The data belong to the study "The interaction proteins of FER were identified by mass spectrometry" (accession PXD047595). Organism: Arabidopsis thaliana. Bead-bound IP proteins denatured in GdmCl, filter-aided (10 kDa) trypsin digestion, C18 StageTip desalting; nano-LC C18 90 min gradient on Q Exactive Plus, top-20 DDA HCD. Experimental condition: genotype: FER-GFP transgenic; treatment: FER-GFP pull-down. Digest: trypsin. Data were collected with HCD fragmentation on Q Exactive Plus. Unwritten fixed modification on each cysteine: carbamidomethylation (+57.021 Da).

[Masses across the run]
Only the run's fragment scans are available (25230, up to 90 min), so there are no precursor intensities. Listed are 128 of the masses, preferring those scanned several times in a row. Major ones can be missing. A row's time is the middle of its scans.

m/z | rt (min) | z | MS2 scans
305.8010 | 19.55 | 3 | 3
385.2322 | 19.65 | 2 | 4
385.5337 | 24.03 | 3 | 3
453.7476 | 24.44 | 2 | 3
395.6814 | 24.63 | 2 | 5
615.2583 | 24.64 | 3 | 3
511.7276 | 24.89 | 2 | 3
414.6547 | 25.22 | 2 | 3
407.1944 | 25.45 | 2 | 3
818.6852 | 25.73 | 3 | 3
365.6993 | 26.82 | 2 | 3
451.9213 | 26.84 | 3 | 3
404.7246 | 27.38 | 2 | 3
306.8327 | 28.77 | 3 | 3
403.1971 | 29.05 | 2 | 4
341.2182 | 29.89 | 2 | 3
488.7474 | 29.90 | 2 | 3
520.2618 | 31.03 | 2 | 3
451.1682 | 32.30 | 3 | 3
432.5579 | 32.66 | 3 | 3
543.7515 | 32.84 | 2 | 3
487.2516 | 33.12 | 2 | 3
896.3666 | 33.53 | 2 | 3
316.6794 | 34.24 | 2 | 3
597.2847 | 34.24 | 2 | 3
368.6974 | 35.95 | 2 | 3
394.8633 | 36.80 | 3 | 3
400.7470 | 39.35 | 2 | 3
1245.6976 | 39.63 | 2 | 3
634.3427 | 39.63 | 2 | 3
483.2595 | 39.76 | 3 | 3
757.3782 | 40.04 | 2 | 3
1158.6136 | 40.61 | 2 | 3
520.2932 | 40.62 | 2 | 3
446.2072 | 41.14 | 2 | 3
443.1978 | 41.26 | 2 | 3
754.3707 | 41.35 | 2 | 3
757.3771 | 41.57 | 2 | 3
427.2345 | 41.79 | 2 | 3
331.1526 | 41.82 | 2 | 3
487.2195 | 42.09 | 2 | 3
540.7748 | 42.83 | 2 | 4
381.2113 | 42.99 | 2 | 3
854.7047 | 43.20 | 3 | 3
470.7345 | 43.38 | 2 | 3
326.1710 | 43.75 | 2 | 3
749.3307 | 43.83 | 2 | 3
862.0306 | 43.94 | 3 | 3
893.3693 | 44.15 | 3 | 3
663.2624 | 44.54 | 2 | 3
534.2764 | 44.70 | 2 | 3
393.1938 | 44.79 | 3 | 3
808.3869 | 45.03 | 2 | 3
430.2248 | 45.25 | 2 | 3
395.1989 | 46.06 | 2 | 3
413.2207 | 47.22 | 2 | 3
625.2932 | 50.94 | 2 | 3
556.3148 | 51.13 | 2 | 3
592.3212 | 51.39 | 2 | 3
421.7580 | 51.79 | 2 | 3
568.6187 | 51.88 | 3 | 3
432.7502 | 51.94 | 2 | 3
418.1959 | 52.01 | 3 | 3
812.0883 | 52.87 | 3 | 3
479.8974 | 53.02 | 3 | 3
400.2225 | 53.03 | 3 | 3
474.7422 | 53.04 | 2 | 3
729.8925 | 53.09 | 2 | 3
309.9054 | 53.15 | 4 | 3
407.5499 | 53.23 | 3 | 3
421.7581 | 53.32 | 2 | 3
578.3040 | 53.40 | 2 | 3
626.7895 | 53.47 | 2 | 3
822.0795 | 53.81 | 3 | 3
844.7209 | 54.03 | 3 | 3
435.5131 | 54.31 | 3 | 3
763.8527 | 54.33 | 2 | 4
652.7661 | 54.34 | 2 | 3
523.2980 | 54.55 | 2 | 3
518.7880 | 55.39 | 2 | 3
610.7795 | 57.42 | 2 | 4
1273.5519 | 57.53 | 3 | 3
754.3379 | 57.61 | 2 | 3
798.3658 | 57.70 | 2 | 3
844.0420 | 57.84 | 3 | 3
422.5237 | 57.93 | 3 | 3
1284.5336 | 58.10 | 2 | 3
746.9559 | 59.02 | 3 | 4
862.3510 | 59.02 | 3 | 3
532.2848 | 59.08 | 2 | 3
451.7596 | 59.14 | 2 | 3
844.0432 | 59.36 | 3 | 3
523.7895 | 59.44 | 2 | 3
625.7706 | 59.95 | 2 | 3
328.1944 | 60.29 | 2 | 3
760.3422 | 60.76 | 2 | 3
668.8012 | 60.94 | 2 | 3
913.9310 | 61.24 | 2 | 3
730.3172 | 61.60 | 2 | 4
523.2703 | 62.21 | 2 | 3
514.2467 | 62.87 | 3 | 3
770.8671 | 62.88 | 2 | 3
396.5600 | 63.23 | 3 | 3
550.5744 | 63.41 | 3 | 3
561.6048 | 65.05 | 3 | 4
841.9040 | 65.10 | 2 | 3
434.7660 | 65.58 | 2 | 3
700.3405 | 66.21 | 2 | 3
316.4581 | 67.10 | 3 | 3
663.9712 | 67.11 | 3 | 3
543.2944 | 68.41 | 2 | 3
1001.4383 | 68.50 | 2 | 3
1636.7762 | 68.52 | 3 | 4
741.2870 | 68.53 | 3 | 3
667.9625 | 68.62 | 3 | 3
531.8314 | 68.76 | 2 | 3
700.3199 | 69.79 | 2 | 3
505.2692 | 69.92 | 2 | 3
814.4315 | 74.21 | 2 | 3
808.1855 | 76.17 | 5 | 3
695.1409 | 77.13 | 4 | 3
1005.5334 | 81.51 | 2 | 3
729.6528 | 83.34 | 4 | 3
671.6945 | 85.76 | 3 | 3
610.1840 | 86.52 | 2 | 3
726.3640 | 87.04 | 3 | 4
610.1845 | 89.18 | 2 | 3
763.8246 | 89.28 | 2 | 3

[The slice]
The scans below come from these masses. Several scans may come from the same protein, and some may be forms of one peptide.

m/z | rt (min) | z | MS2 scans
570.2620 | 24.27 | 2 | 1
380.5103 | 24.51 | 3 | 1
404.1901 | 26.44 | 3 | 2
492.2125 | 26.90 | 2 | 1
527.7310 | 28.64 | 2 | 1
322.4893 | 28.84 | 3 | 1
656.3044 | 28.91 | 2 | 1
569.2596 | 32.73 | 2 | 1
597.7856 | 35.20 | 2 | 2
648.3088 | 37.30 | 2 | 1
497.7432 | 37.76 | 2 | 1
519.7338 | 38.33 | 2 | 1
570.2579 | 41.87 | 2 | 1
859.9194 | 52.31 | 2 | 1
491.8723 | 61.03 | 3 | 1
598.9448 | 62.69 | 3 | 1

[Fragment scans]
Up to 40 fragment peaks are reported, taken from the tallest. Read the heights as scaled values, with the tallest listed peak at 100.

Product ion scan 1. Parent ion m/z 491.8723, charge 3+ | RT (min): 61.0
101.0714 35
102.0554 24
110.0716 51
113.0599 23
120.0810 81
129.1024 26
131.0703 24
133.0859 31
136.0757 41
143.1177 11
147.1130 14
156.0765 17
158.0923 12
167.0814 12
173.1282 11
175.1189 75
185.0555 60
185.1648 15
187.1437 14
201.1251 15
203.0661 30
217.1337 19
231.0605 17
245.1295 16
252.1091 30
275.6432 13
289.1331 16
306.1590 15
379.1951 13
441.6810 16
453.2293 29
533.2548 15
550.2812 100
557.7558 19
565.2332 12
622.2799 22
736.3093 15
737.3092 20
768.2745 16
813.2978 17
Fragment assignments: {"y1 +R": 175.1189, "y2 +M": 306.1590, "y3 +F": 453.2293, "y4 +P": 550.2812, "y4++": 275.6432, "y10++": 622.2799, "b2 +DD": 231.0605, "y1-NH3": 158.0923, "y2-NH3": 289.1331, "y4-NH3": 533.2548, "a2": 203.0661, "p++": 737.3092, "internal PF-CO": 217.1337, "internal PF": 245.1295, "immonium Q": 101.0714, "immonium F": 120.0810}
Best candidate: DDENVNSQPFMR and a sodium ion in place of a proton (+21.982 Da), position not fixed by the fragments, about even

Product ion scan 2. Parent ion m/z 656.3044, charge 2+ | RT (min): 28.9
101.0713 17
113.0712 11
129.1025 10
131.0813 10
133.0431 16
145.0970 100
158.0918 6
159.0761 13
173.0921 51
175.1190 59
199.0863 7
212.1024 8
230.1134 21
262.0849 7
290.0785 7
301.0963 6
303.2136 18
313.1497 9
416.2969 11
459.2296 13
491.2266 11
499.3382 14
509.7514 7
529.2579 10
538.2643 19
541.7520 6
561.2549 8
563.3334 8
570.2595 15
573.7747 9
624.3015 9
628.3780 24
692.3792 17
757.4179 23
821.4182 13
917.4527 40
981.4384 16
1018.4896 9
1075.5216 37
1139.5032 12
Fragment assignments: {"y1 +R": 175.1190, "y2 +K": 303.2136, "y3 +I": 416.2969, "y4 +M(+15.99)": 563.3334, "y5 +E": 692.3792, "y6 +E": 821.4182, "y7++ +C": 491.2266, "y8++ +T": 541.7520, "y9++ +G": 570.2595, "b2 +TA": 173.0921, "b3 +G": 230.1134, "y1-NH3": 158.0918, "y4-CH4SO": 499.3382, "y5-CH4SO": 628.3780, "y6-CH4SO": 757.4179, "y7-CH4SO": 917.4527, "y7-CH4SO++": 459.2296, "y8-CH4SO++": 509.7514, "y9-CH4SO": 1075.5216, "y9-CH4SO++": 538.2643, "y9-H2O++": 561.2549, "b3-H2O": 212.1024, "b4-H2O": 313.1497, "a2": 145.0970, "p-CH4SO++": 624.3015, "internal GT-CO": 131.0813, "internal GT": 159.0761, "internal TC": 262.0849, "internal CE": 290.0785, "immonium C(cam)": 133.0431}
Best candidate: TAGTCEEM(+15.99)IKR, about even / TAGTCEEM(+15.99)LKR, about even

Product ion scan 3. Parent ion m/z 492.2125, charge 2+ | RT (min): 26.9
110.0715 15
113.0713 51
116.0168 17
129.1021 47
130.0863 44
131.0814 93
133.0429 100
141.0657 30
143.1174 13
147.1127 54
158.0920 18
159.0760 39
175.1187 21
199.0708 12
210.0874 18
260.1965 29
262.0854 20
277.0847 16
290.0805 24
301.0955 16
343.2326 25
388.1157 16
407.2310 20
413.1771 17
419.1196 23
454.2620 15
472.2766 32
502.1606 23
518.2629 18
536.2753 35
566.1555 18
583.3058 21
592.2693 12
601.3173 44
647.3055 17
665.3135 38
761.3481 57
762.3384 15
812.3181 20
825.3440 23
Fragment assignments: {"y1 +K": 147.1127, "y2 +I": 260.1965, "y3 +M(+15.99)": 407.2310, "y4 +E": 536.2753, "y5 +E": 665.3135, "y6 +C": 825.3440, "y6++": 413.1771, "b2 +GT": 159.0760, "y1-H2O": 129.1021, "y1-NH3": 130.0863, "y3-CH4SO": 343.2326, "y4-CH4SO": 472.2766, "y4-H2O": 518.2629, "y5-CH4SO": 601.3173, "y5-H2O": 647.3055, "y6-CH4SO": 761.3481, "b2-H2O": 141.0657, "b3-H2O": 301.0955, "a2": 131.0814, "internal TC": 262.0854, "internal EM(+15.99)": 277.0847, "internal CE": 290.0805, "internal CEE": 419.1196, "internal CEEM(+15.99)": 566.1555, "immonium C(cam)": 133.0429}
Best candidate: GTCEEM(+15.99)IK, about even / GTCEEM(+15.99)LK, about even

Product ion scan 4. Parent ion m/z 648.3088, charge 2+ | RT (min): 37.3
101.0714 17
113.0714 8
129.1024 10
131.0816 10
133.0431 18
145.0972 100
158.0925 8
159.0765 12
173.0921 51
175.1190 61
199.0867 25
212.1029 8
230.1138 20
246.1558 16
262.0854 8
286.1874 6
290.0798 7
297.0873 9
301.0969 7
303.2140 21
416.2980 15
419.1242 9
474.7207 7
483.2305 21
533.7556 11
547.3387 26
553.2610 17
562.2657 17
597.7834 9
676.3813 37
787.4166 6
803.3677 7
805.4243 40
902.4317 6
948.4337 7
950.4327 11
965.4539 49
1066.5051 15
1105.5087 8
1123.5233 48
Fragment assignments: {"y1 +R": 175.1190, "y2 +K": 303.2140, "y3 +I": 416.2980, "y4 +M": 547.3387, "y5 +E": 676.3813, "y6 +E": 805.4243, "y7 +C": 965.4539, "y7++": 483.2305, "y8 +T": 1066.5051, "y8++": 533.7556, "y9 +G": 1123.5233, "y9++": 562.2657, "y10++ +A": 597.7834, "b2 +TA": 173.0921, "b3 +G": 230.1138, "y1-NH3": 158.0925, "y2-NH3": 286.1874, "y6-H2O": 787.4166, "y7-NH3": 948.4337, "y7-NH3++": 474.7207, "y9-H2O": 1105.5087, "y9-H2O++": 553.2610, "b3-H2O": 212.1029, "a2": 145.0972, "internal GT-CO": 131.0816, "internal GT": 159.0765, "internal TC": 262.0854, "internal CE": 290.0798, "internal CEE": 419.1242, "immonium C(cam)": 133.0431}
Best candidate: TAGTCEEMIKR, about even / TAGTCEEMLKR, about even

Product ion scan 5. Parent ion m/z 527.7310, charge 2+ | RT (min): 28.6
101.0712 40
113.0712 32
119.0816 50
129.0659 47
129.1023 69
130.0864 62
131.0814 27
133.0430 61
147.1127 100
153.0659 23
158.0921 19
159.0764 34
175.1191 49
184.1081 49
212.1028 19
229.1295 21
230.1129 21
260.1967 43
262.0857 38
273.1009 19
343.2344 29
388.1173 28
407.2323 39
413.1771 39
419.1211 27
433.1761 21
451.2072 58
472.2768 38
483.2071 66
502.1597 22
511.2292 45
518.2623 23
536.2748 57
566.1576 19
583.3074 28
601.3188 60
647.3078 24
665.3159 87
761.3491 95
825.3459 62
Fragment assignments: {"y1 +K": 147.1127, "y2 +I": 260.1967, "y3 +M(+15.99)": 407.2323, "y4 +E": 536.2748, "y5 +E": 665.3159, "y6 +C": 825.3459, "y6++": 413.1771, "b2 +AG": 129.0659, "b3 +T": 230.1129, "y1-H2O": 129.1023, "y1-NH3": 130.0864, "y3-CH4SO": 343.2344, "y4-CH4SO": 472.2768, "y4-H2O": 518.2623, "y5-CH4SO": 601.3188, "y5-H2O": 647.3078, "y6-CH4SO": 761.3491, "y8-H2O++": 483.2071, "b3-H2O": 212.1028, "a2": 101.0712, "internal GT-CO": 131.0814, "internal GT": 159.0764, "internal TC": 262.0857, "internal CEE": 419.1211, "internal CEEM(+15.99)": 566.1576, "immonium C(cam)": 133.0430}
Best candidate: AGTCEEM(+15.99)IK, about even / AGTCEEM(+15.99)LK, about even

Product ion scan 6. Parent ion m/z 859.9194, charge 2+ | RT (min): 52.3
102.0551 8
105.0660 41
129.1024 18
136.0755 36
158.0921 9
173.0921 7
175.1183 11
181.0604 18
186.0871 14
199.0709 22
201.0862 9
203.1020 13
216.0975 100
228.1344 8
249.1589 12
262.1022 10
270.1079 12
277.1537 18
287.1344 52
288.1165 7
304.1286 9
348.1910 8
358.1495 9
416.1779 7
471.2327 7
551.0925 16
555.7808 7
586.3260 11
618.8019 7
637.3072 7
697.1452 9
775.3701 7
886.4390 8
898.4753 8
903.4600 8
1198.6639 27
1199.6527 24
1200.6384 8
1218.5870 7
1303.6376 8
Fragment assignments: {"y7": 775.3701, "y8 +K": 903.4600, "b2 +SQ": 216.0975, "b3 +A": 287.1344, "b4 +E": 416.1779, "y1-H2O": 102.0551, "y2-H2O": 173.0921, "y3-NH3": 288.1165, "y8-NH3": 886.4390, "b2-NH3": 199.0709, "b3-NH3": 270.1079, "internal NA-CO": 158.0921, "internal NA": 186.0871, "internal AE": 201.0862, "internal LN": 228.1344, "internal YL-CO": 249.1589, "internal YL": 277.1537, "internal GHY": 358.1495, "internal GHYL": 471.2327, "immonium Y": 136.0755}
Best candidate: SQAETGEIKGHYLNAT, highly likely

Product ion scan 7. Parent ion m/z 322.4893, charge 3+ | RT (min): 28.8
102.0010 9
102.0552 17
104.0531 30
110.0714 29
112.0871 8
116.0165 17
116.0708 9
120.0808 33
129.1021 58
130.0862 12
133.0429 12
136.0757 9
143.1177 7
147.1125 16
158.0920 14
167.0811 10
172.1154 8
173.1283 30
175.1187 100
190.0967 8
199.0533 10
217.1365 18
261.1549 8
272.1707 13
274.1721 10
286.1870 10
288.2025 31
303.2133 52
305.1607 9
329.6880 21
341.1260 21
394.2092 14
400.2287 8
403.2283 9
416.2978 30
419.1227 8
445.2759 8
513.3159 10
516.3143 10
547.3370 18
Fragment assignments: {"y1 +R": 175.1187, "y2 +K": 303.2133, "y3 +I": 416.2978, "y4 +M": 547.3370, "y4++": 274.1721, "b3 +CEE": 419.1227, "y1-NH3": 158.0920, "y2-NH3": 286.1870, "y5-H2O++": 329.6880, "y6-H2O++": 394.2092, "a1": 133.0429, "immonium E": 102.0552, "immonium M": 104.0531, "immonium R-NH3": 112.0871}
Best candidate: CEEMIKR, about even / CEEMLKR, about even

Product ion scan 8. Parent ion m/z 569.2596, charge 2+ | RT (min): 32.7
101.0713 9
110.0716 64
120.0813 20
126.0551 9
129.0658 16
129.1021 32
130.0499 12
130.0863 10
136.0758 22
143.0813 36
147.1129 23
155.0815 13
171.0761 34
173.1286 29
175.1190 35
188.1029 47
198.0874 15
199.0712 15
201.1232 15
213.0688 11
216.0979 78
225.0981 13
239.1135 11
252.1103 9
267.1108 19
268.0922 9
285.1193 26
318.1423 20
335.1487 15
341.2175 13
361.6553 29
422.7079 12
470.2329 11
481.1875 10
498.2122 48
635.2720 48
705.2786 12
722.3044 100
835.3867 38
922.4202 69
Fragment assignments: {"y1 +R": 175.1190, "y2 +C": 335.1487, "y3 +Y": 498.2122, "y4 +H": 635.2720, "y4++": 318.1423, "y5 +S": 722.3044, "y5++": 361.6553, "y6 +L": 835.3867, "y7 +S": 922.4202, "b2 +NT": 216.0979, "y3-NH3": 481.1875, "y5-NH3": 705.2786, "b2-H2O": 198.0874, "b2-NH3": 199.0712, "b3-H2O": 285.1193, "a2": 188.1029, "internal SL-CO": 173.1286, "internal SL": 201.1232, "internal SH": 225.0981, "immonium H": 110.0716, "immonium Y": 136.0758}
Best candidate: NTSLSHYCR, almost certain

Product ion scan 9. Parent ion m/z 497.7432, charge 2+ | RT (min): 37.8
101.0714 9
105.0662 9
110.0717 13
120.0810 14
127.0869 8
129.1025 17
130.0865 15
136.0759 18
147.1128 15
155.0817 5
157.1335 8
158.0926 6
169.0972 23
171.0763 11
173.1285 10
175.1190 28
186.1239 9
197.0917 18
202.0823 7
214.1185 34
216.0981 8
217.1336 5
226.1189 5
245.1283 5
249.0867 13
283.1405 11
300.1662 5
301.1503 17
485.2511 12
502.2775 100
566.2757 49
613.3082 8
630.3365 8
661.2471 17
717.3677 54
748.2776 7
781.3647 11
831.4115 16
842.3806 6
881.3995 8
Fragment assignments: {"y1 +R": 175.1190, "y4 +PFM(+15.99)": 566.2757, "y6 +SQ": 781.3647, "b2 +VN": 214.1185, "b3 +S": 301.1503, "y1-NH3": 158.0926, "y4-CH4SO": 502.2775, "y5-CH4SO": 630.3365, "y6-CH4SO": 717.3677, "y7-CH4SO": 831.4115, "b2-NH3": 197.0917, "b3-H2O": 283.1405, "a2": 186.1239, "immonium Q": 101.0714, "immonium F": 120.0810}
Best candidate: VNSQPFM(+15.99)R, almost certain

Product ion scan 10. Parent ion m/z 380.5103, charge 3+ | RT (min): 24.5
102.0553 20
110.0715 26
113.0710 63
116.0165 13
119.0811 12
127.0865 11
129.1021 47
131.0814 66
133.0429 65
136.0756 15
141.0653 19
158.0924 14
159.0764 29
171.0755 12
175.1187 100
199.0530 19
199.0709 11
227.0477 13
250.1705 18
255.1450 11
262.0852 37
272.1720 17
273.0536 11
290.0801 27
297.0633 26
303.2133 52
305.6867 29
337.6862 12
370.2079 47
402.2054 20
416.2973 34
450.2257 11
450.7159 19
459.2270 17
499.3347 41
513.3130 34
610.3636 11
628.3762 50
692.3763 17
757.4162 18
Fragment assignments: {"y1 +R": 175.1187, "y2 +K": 303.2133, "y3 +I": 416.2973, "y5 +EM(+15.99)": 692.3763, "b2 +GT": 159.0764, "y1-NH3": 158.0924, "y4-CH4SO": 499.3347, "y5-CH4SO": 628.3762, "y5-H2O++": 337.6862, "y6-CH4SO": 757.4162, "y6-H2O++": 402.2054, "b2-H2O": 141.0653, "a2": 131.0814, "immonium E": 102.0553, "immonium C(cam)": 133.0429}
Best candidate: GTCEEM(+15.99)IKR, about even / GTCEEM(+15.99)LKR, about even

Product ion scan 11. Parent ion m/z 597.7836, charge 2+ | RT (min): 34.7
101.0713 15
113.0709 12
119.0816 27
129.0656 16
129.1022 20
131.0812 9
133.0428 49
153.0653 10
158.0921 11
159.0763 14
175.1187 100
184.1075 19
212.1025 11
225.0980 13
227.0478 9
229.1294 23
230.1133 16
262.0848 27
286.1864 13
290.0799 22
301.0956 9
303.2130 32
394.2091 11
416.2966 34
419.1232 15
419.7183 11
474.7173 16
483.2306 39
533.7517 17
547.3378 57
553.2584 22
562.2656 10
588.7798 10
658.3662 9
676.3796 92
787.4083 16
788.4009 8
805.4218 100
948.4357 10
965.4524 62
Fragment assignments: {"y1 +R": 175.1187, "y2 +K": 303.2130, "y3 +I": 416.2966, "y4 +M": 547.3378, "y5 +E": 676.3796, "y6 +E": 805.4218, "y7 +C": 965.4524, "y7++": 483.2306, "y8++ +T": 533.7517, "y9++ +G": 562.2656, "b2 +AG": 129.0656, "b3 +T": 230.1133, "y1-NH3": 158.0921, "y2-NH3": 286.1864, "y5-H2O": 658.3662, "y6-H2O": 787.4083, "y6-NH3": 788.4009, "y6-H2O++": 394.2091, "y7-NH3++": 474.7173, "y9-H2O++": 553.2584, "b3-H2O": 212.1025, "a2": 101.0713, "p-H2O++": 588.7798, "internal GT-CO": 131.0812, "internal GT": 159.0763, "internal TC": 262.0848, "internal CE": 290.0799, "internal CEE": 419.1232, "immonium C(cam)": 133.0428}
Best candidate: AGTCEEMIKR, about even / AGTCEEMLKR, about even

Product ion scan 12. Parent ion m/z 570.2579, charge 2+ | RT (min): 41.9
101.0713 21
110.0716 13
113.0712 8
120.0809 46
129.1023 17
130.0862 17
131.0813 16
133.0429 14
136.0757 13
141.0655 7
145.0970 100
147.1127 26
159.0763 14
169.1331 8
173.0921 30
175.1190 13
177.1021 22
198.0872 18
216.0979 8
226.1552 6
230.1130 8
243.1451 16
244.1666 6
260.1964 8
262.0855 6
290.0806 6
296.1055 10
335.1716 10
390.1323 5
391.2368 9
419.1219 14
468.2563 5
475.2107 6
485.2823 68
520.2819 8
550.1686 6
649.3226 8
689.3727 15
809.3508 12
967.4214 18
Fragment assignments: {"y1 +K": 147.1127, "y2 +I": 260.1964, "y3 +M": 391.2368, "y4 +E": 520.2819, "y5 +E": 649.3226, "y6 +C": 809.3508, "y8 +GT": 967.4214, "b2 +TA": 173.0921, "b3 +G": 230.1130, "y1-H2O": 129.1023, "y1-NH3": 130.0862, "y8-H2O++": 475.2107, "a2": 145.0970, "internal EEM": 390.1323, "internal CEE": 419.1219, "immonium C(cam)": 133.0429}
Best candidate: TAGTCEEMIK, about even / TAGTCEEMLK, about even

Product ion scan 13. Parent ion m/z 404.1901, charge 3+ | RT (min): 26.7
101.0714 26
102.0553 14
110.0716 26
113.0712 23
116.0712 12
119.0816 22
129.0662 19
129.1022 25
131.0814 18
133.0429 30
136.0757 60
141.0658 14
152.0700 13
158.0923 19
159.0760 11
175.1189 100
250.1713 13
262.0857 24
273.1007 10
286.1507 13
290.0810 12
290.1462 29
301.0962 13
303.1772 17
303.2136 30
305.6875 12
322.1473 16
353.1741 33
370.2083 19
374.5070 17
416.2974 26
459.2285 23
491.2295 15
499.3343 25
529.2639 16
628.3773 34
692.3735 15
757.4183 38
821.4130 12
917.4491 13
Fragment assignments: {"y1 +R": 175.1189, "y2 +K": 303.2136, "y3 +I": 416.2974, "y5 +EM(+15.99)": 692.3735, "y6 +E": 821.4130, "y7++ +C": 491.2295, "b2 +AG": 129.0662, "y1-NH3": 158.0923, "y4-CH4SO": 499.3343, "y5-CH4SO": 628.3773, "y6-CH4SO": 757.4183, "y7-CH4SO": 917.4491, "y7-CH4SO++": 459.2285, "a2": 101.0714, "immonium E": 102.0553, "immonium C(cam)": 133.0429}
Best candidate: AGTCEEM(+15.99)IKR, about even / AGTCEEM(+15.99)LKR, about even

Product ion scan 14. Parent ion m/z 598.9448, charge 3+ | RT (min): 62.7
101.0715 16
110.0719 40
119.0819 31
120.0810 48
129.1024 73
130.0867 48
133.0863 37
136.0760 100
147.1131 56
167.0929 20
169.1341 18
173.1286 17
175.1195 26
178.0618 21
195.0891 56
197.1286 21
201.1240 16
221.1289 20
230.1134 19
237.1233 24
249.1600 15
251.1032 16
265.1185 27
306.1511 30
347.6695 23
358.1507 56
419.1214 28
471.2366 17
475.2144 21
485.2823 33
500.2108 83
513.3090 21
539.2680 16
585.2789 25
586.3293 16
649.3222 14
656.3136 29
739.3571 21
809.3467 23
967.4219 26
Fragment assignments: {"y1 +K": 147.1131, "y5": 649.3222, "y6 +C": 809.3467, "y8 +GT": 967.4219, "b2 +GH": 195.0891, "b3 +Y": 358.1507, "b4 +L": 471.2366, "b5 +N": 585.2789, "b6 +A": 656.3136, "y1-H2O": 129.1024, "y1-NH3": 130.0867, "y8-H2O++": 475.2144, "b7-H2O": 739.3571, "a2": 167.0929, "internal TAG": 230.1134, "internal CEE": 419.1214, "immonium H": 110.0719, "immonium Y": 136.0760}
Best candidate: GHYLNATAGTCEEMIK, about even / GHYLNATAGTCEEMLK, about even

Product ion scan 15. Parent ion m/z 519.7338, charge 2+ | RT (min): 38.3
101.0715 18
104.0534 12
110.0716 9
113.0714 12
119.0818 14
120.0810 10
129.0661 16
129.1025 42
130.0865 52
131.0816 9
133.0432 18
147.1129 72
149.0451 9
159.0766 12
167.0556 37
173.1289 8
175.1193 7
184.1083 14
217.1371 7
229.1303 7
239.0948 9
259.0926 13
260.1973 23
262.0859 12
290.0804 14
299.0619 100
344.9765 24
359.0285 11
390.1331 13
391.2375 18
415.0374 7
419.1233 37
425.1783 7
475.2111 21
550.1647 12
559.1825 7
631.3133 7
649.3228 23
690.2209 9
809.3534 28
Fragment assignments: {"y1 +K": 147.1129, "y2 +I": 260.1973, "y3 +M": 391.2375, "y5 +EE": 649.3228, "y6 +C": 809.3534, "b2 +AG": 129.0661, "y1-H2O": 129.1025, "y1-NH3": 130.0865, "y5-H2O": 631.3133, "y8-H2O++": 475.2111, "a2": 101.0715, "internal EEM": 390.1331, "internal CEE": 419.1233, "internal CEEM": 550.1647, "immonium M": 104.0534, "immonium C(cam)": 133.0432}
Best candidate: AGTCEEMIK, about even / AGTCEEMLK, about even

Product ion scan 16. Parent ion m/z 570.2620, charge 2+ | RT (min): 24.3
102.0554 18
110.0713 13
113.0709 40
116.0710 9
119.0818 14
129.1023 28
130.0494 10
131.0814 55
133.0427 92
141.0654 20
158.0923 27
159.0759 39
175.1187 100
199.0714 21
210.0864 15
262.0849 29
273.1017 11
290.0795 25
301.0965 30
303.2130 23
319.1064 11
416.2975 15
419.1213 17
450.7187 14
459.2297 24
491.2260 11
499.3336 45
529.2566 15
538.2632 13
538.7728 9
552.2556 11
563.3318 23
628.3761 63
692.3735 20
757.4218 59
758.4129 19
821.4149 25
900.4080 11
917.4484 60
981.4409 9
Fragment assignments: {"y1 +R": 175.1187, "y2 +K": 303.2130, "y3 +I": 416.2975, "y4 +M(+15.99)": 563.3318, "y5 +E": 692.3735, "y6 +E": 821.4149, "y7 +C": 981.4409, "y7++": 491.2260, "b2 +GT": 159.0759, "b3 +C": 319.1064, "y1-NH3": 158.0923, "y4-CH4SO": 499.3336, "y5-CH4SO": 628.3761, "y6-CH4SO": 757.4218, "y7-CH4SO": 917.4484, "y7-CH4SO++": 459.2297, "b2-H2O": 141.0654, "b3-H2O": 301.0965, "a2": 131.0814, "p-CH4SO++": 538.2632, "internal CEE": 419.1213, "immonium E": 102.0554, "immonium C(cam)": 133.0427}
Best candidate: GTCEEM(+15.99)IKR, about even / GTCEEM(+15.99)LKR, about even

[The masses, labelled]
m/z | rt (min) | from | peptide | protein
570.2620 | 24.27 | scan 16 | GTCEEM(+15.99)IKR (I or L uncertain) | rbcL (or a close relative)
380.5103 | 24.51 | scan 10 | GTCEEM(+15.99)IKR (I or L uncertain) | rbcL (or a close relative)
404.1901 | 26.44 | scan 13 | AGTCEEM(+15.99)IKR (I or L uncertain) | rbcL (or a close relative)
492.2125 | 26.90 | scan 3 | GTCEEM(+15.99)IK (I or L uncertain) | rbcL (or a close relative)
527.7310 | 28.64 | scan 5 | AGTCEEM(+15.99)IK (I or L uncertain) | rbcL (or a close relative)
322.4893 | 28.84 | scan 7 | CEEMIKR (I or L uncertain) | rbcL (or a close relative)
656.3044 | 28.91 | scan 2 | TAGTCEEM(+15.99)IKR (I or L uncertain) | rbcL (or a close relative)
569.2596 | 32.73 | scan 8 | NTSLSHYCR | rbcL
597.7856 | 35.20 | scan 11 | AGTCEEMIKR (I or L uncertain) | rbcL (or a close relative)
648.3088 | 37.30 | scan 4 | TAGTCEEMIKR (I or L uncertain) | rbcL (or a close relative)
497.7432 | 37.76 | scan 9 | VNSQPFM(+15.99)R | rbcL (or a close relative)
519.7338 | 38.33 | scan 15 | AGTCEEMIK (I or L uncertain) | rbcL (or a close relative)
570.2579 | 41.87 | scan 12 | TAGTCEEMIK (I or L uncertain) | rbcL (or a close relative)
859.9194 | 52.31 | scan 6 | SQAETGEIKGHYLNAT | rbcL
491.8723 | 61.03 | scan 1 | DDENVNSQPFMR and a sodium ion in place of a proton (+21.982 Da), position not fixed by the fragments (only a guess) | rbcL (or a close relative), if the peptide is right
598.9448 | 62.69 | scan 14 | GHYLNATAGTCEEMIK (I or L uncertain) | rbcL (or a close relative)

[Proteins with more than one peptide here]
- Scans 2, 3, 4, 5, 6, 7, 8, 9, 10, 11, 12, 13, 14, 15 and 16: 11 peptides of Ribulose bisphosphate carboxylase large chain (rbcL, O03042). These scans cover residues 206-213, 228-253 and 277-285 of its 479 residues. 9 of the peptides could also come from a close relative. Scan 1 may belong here too.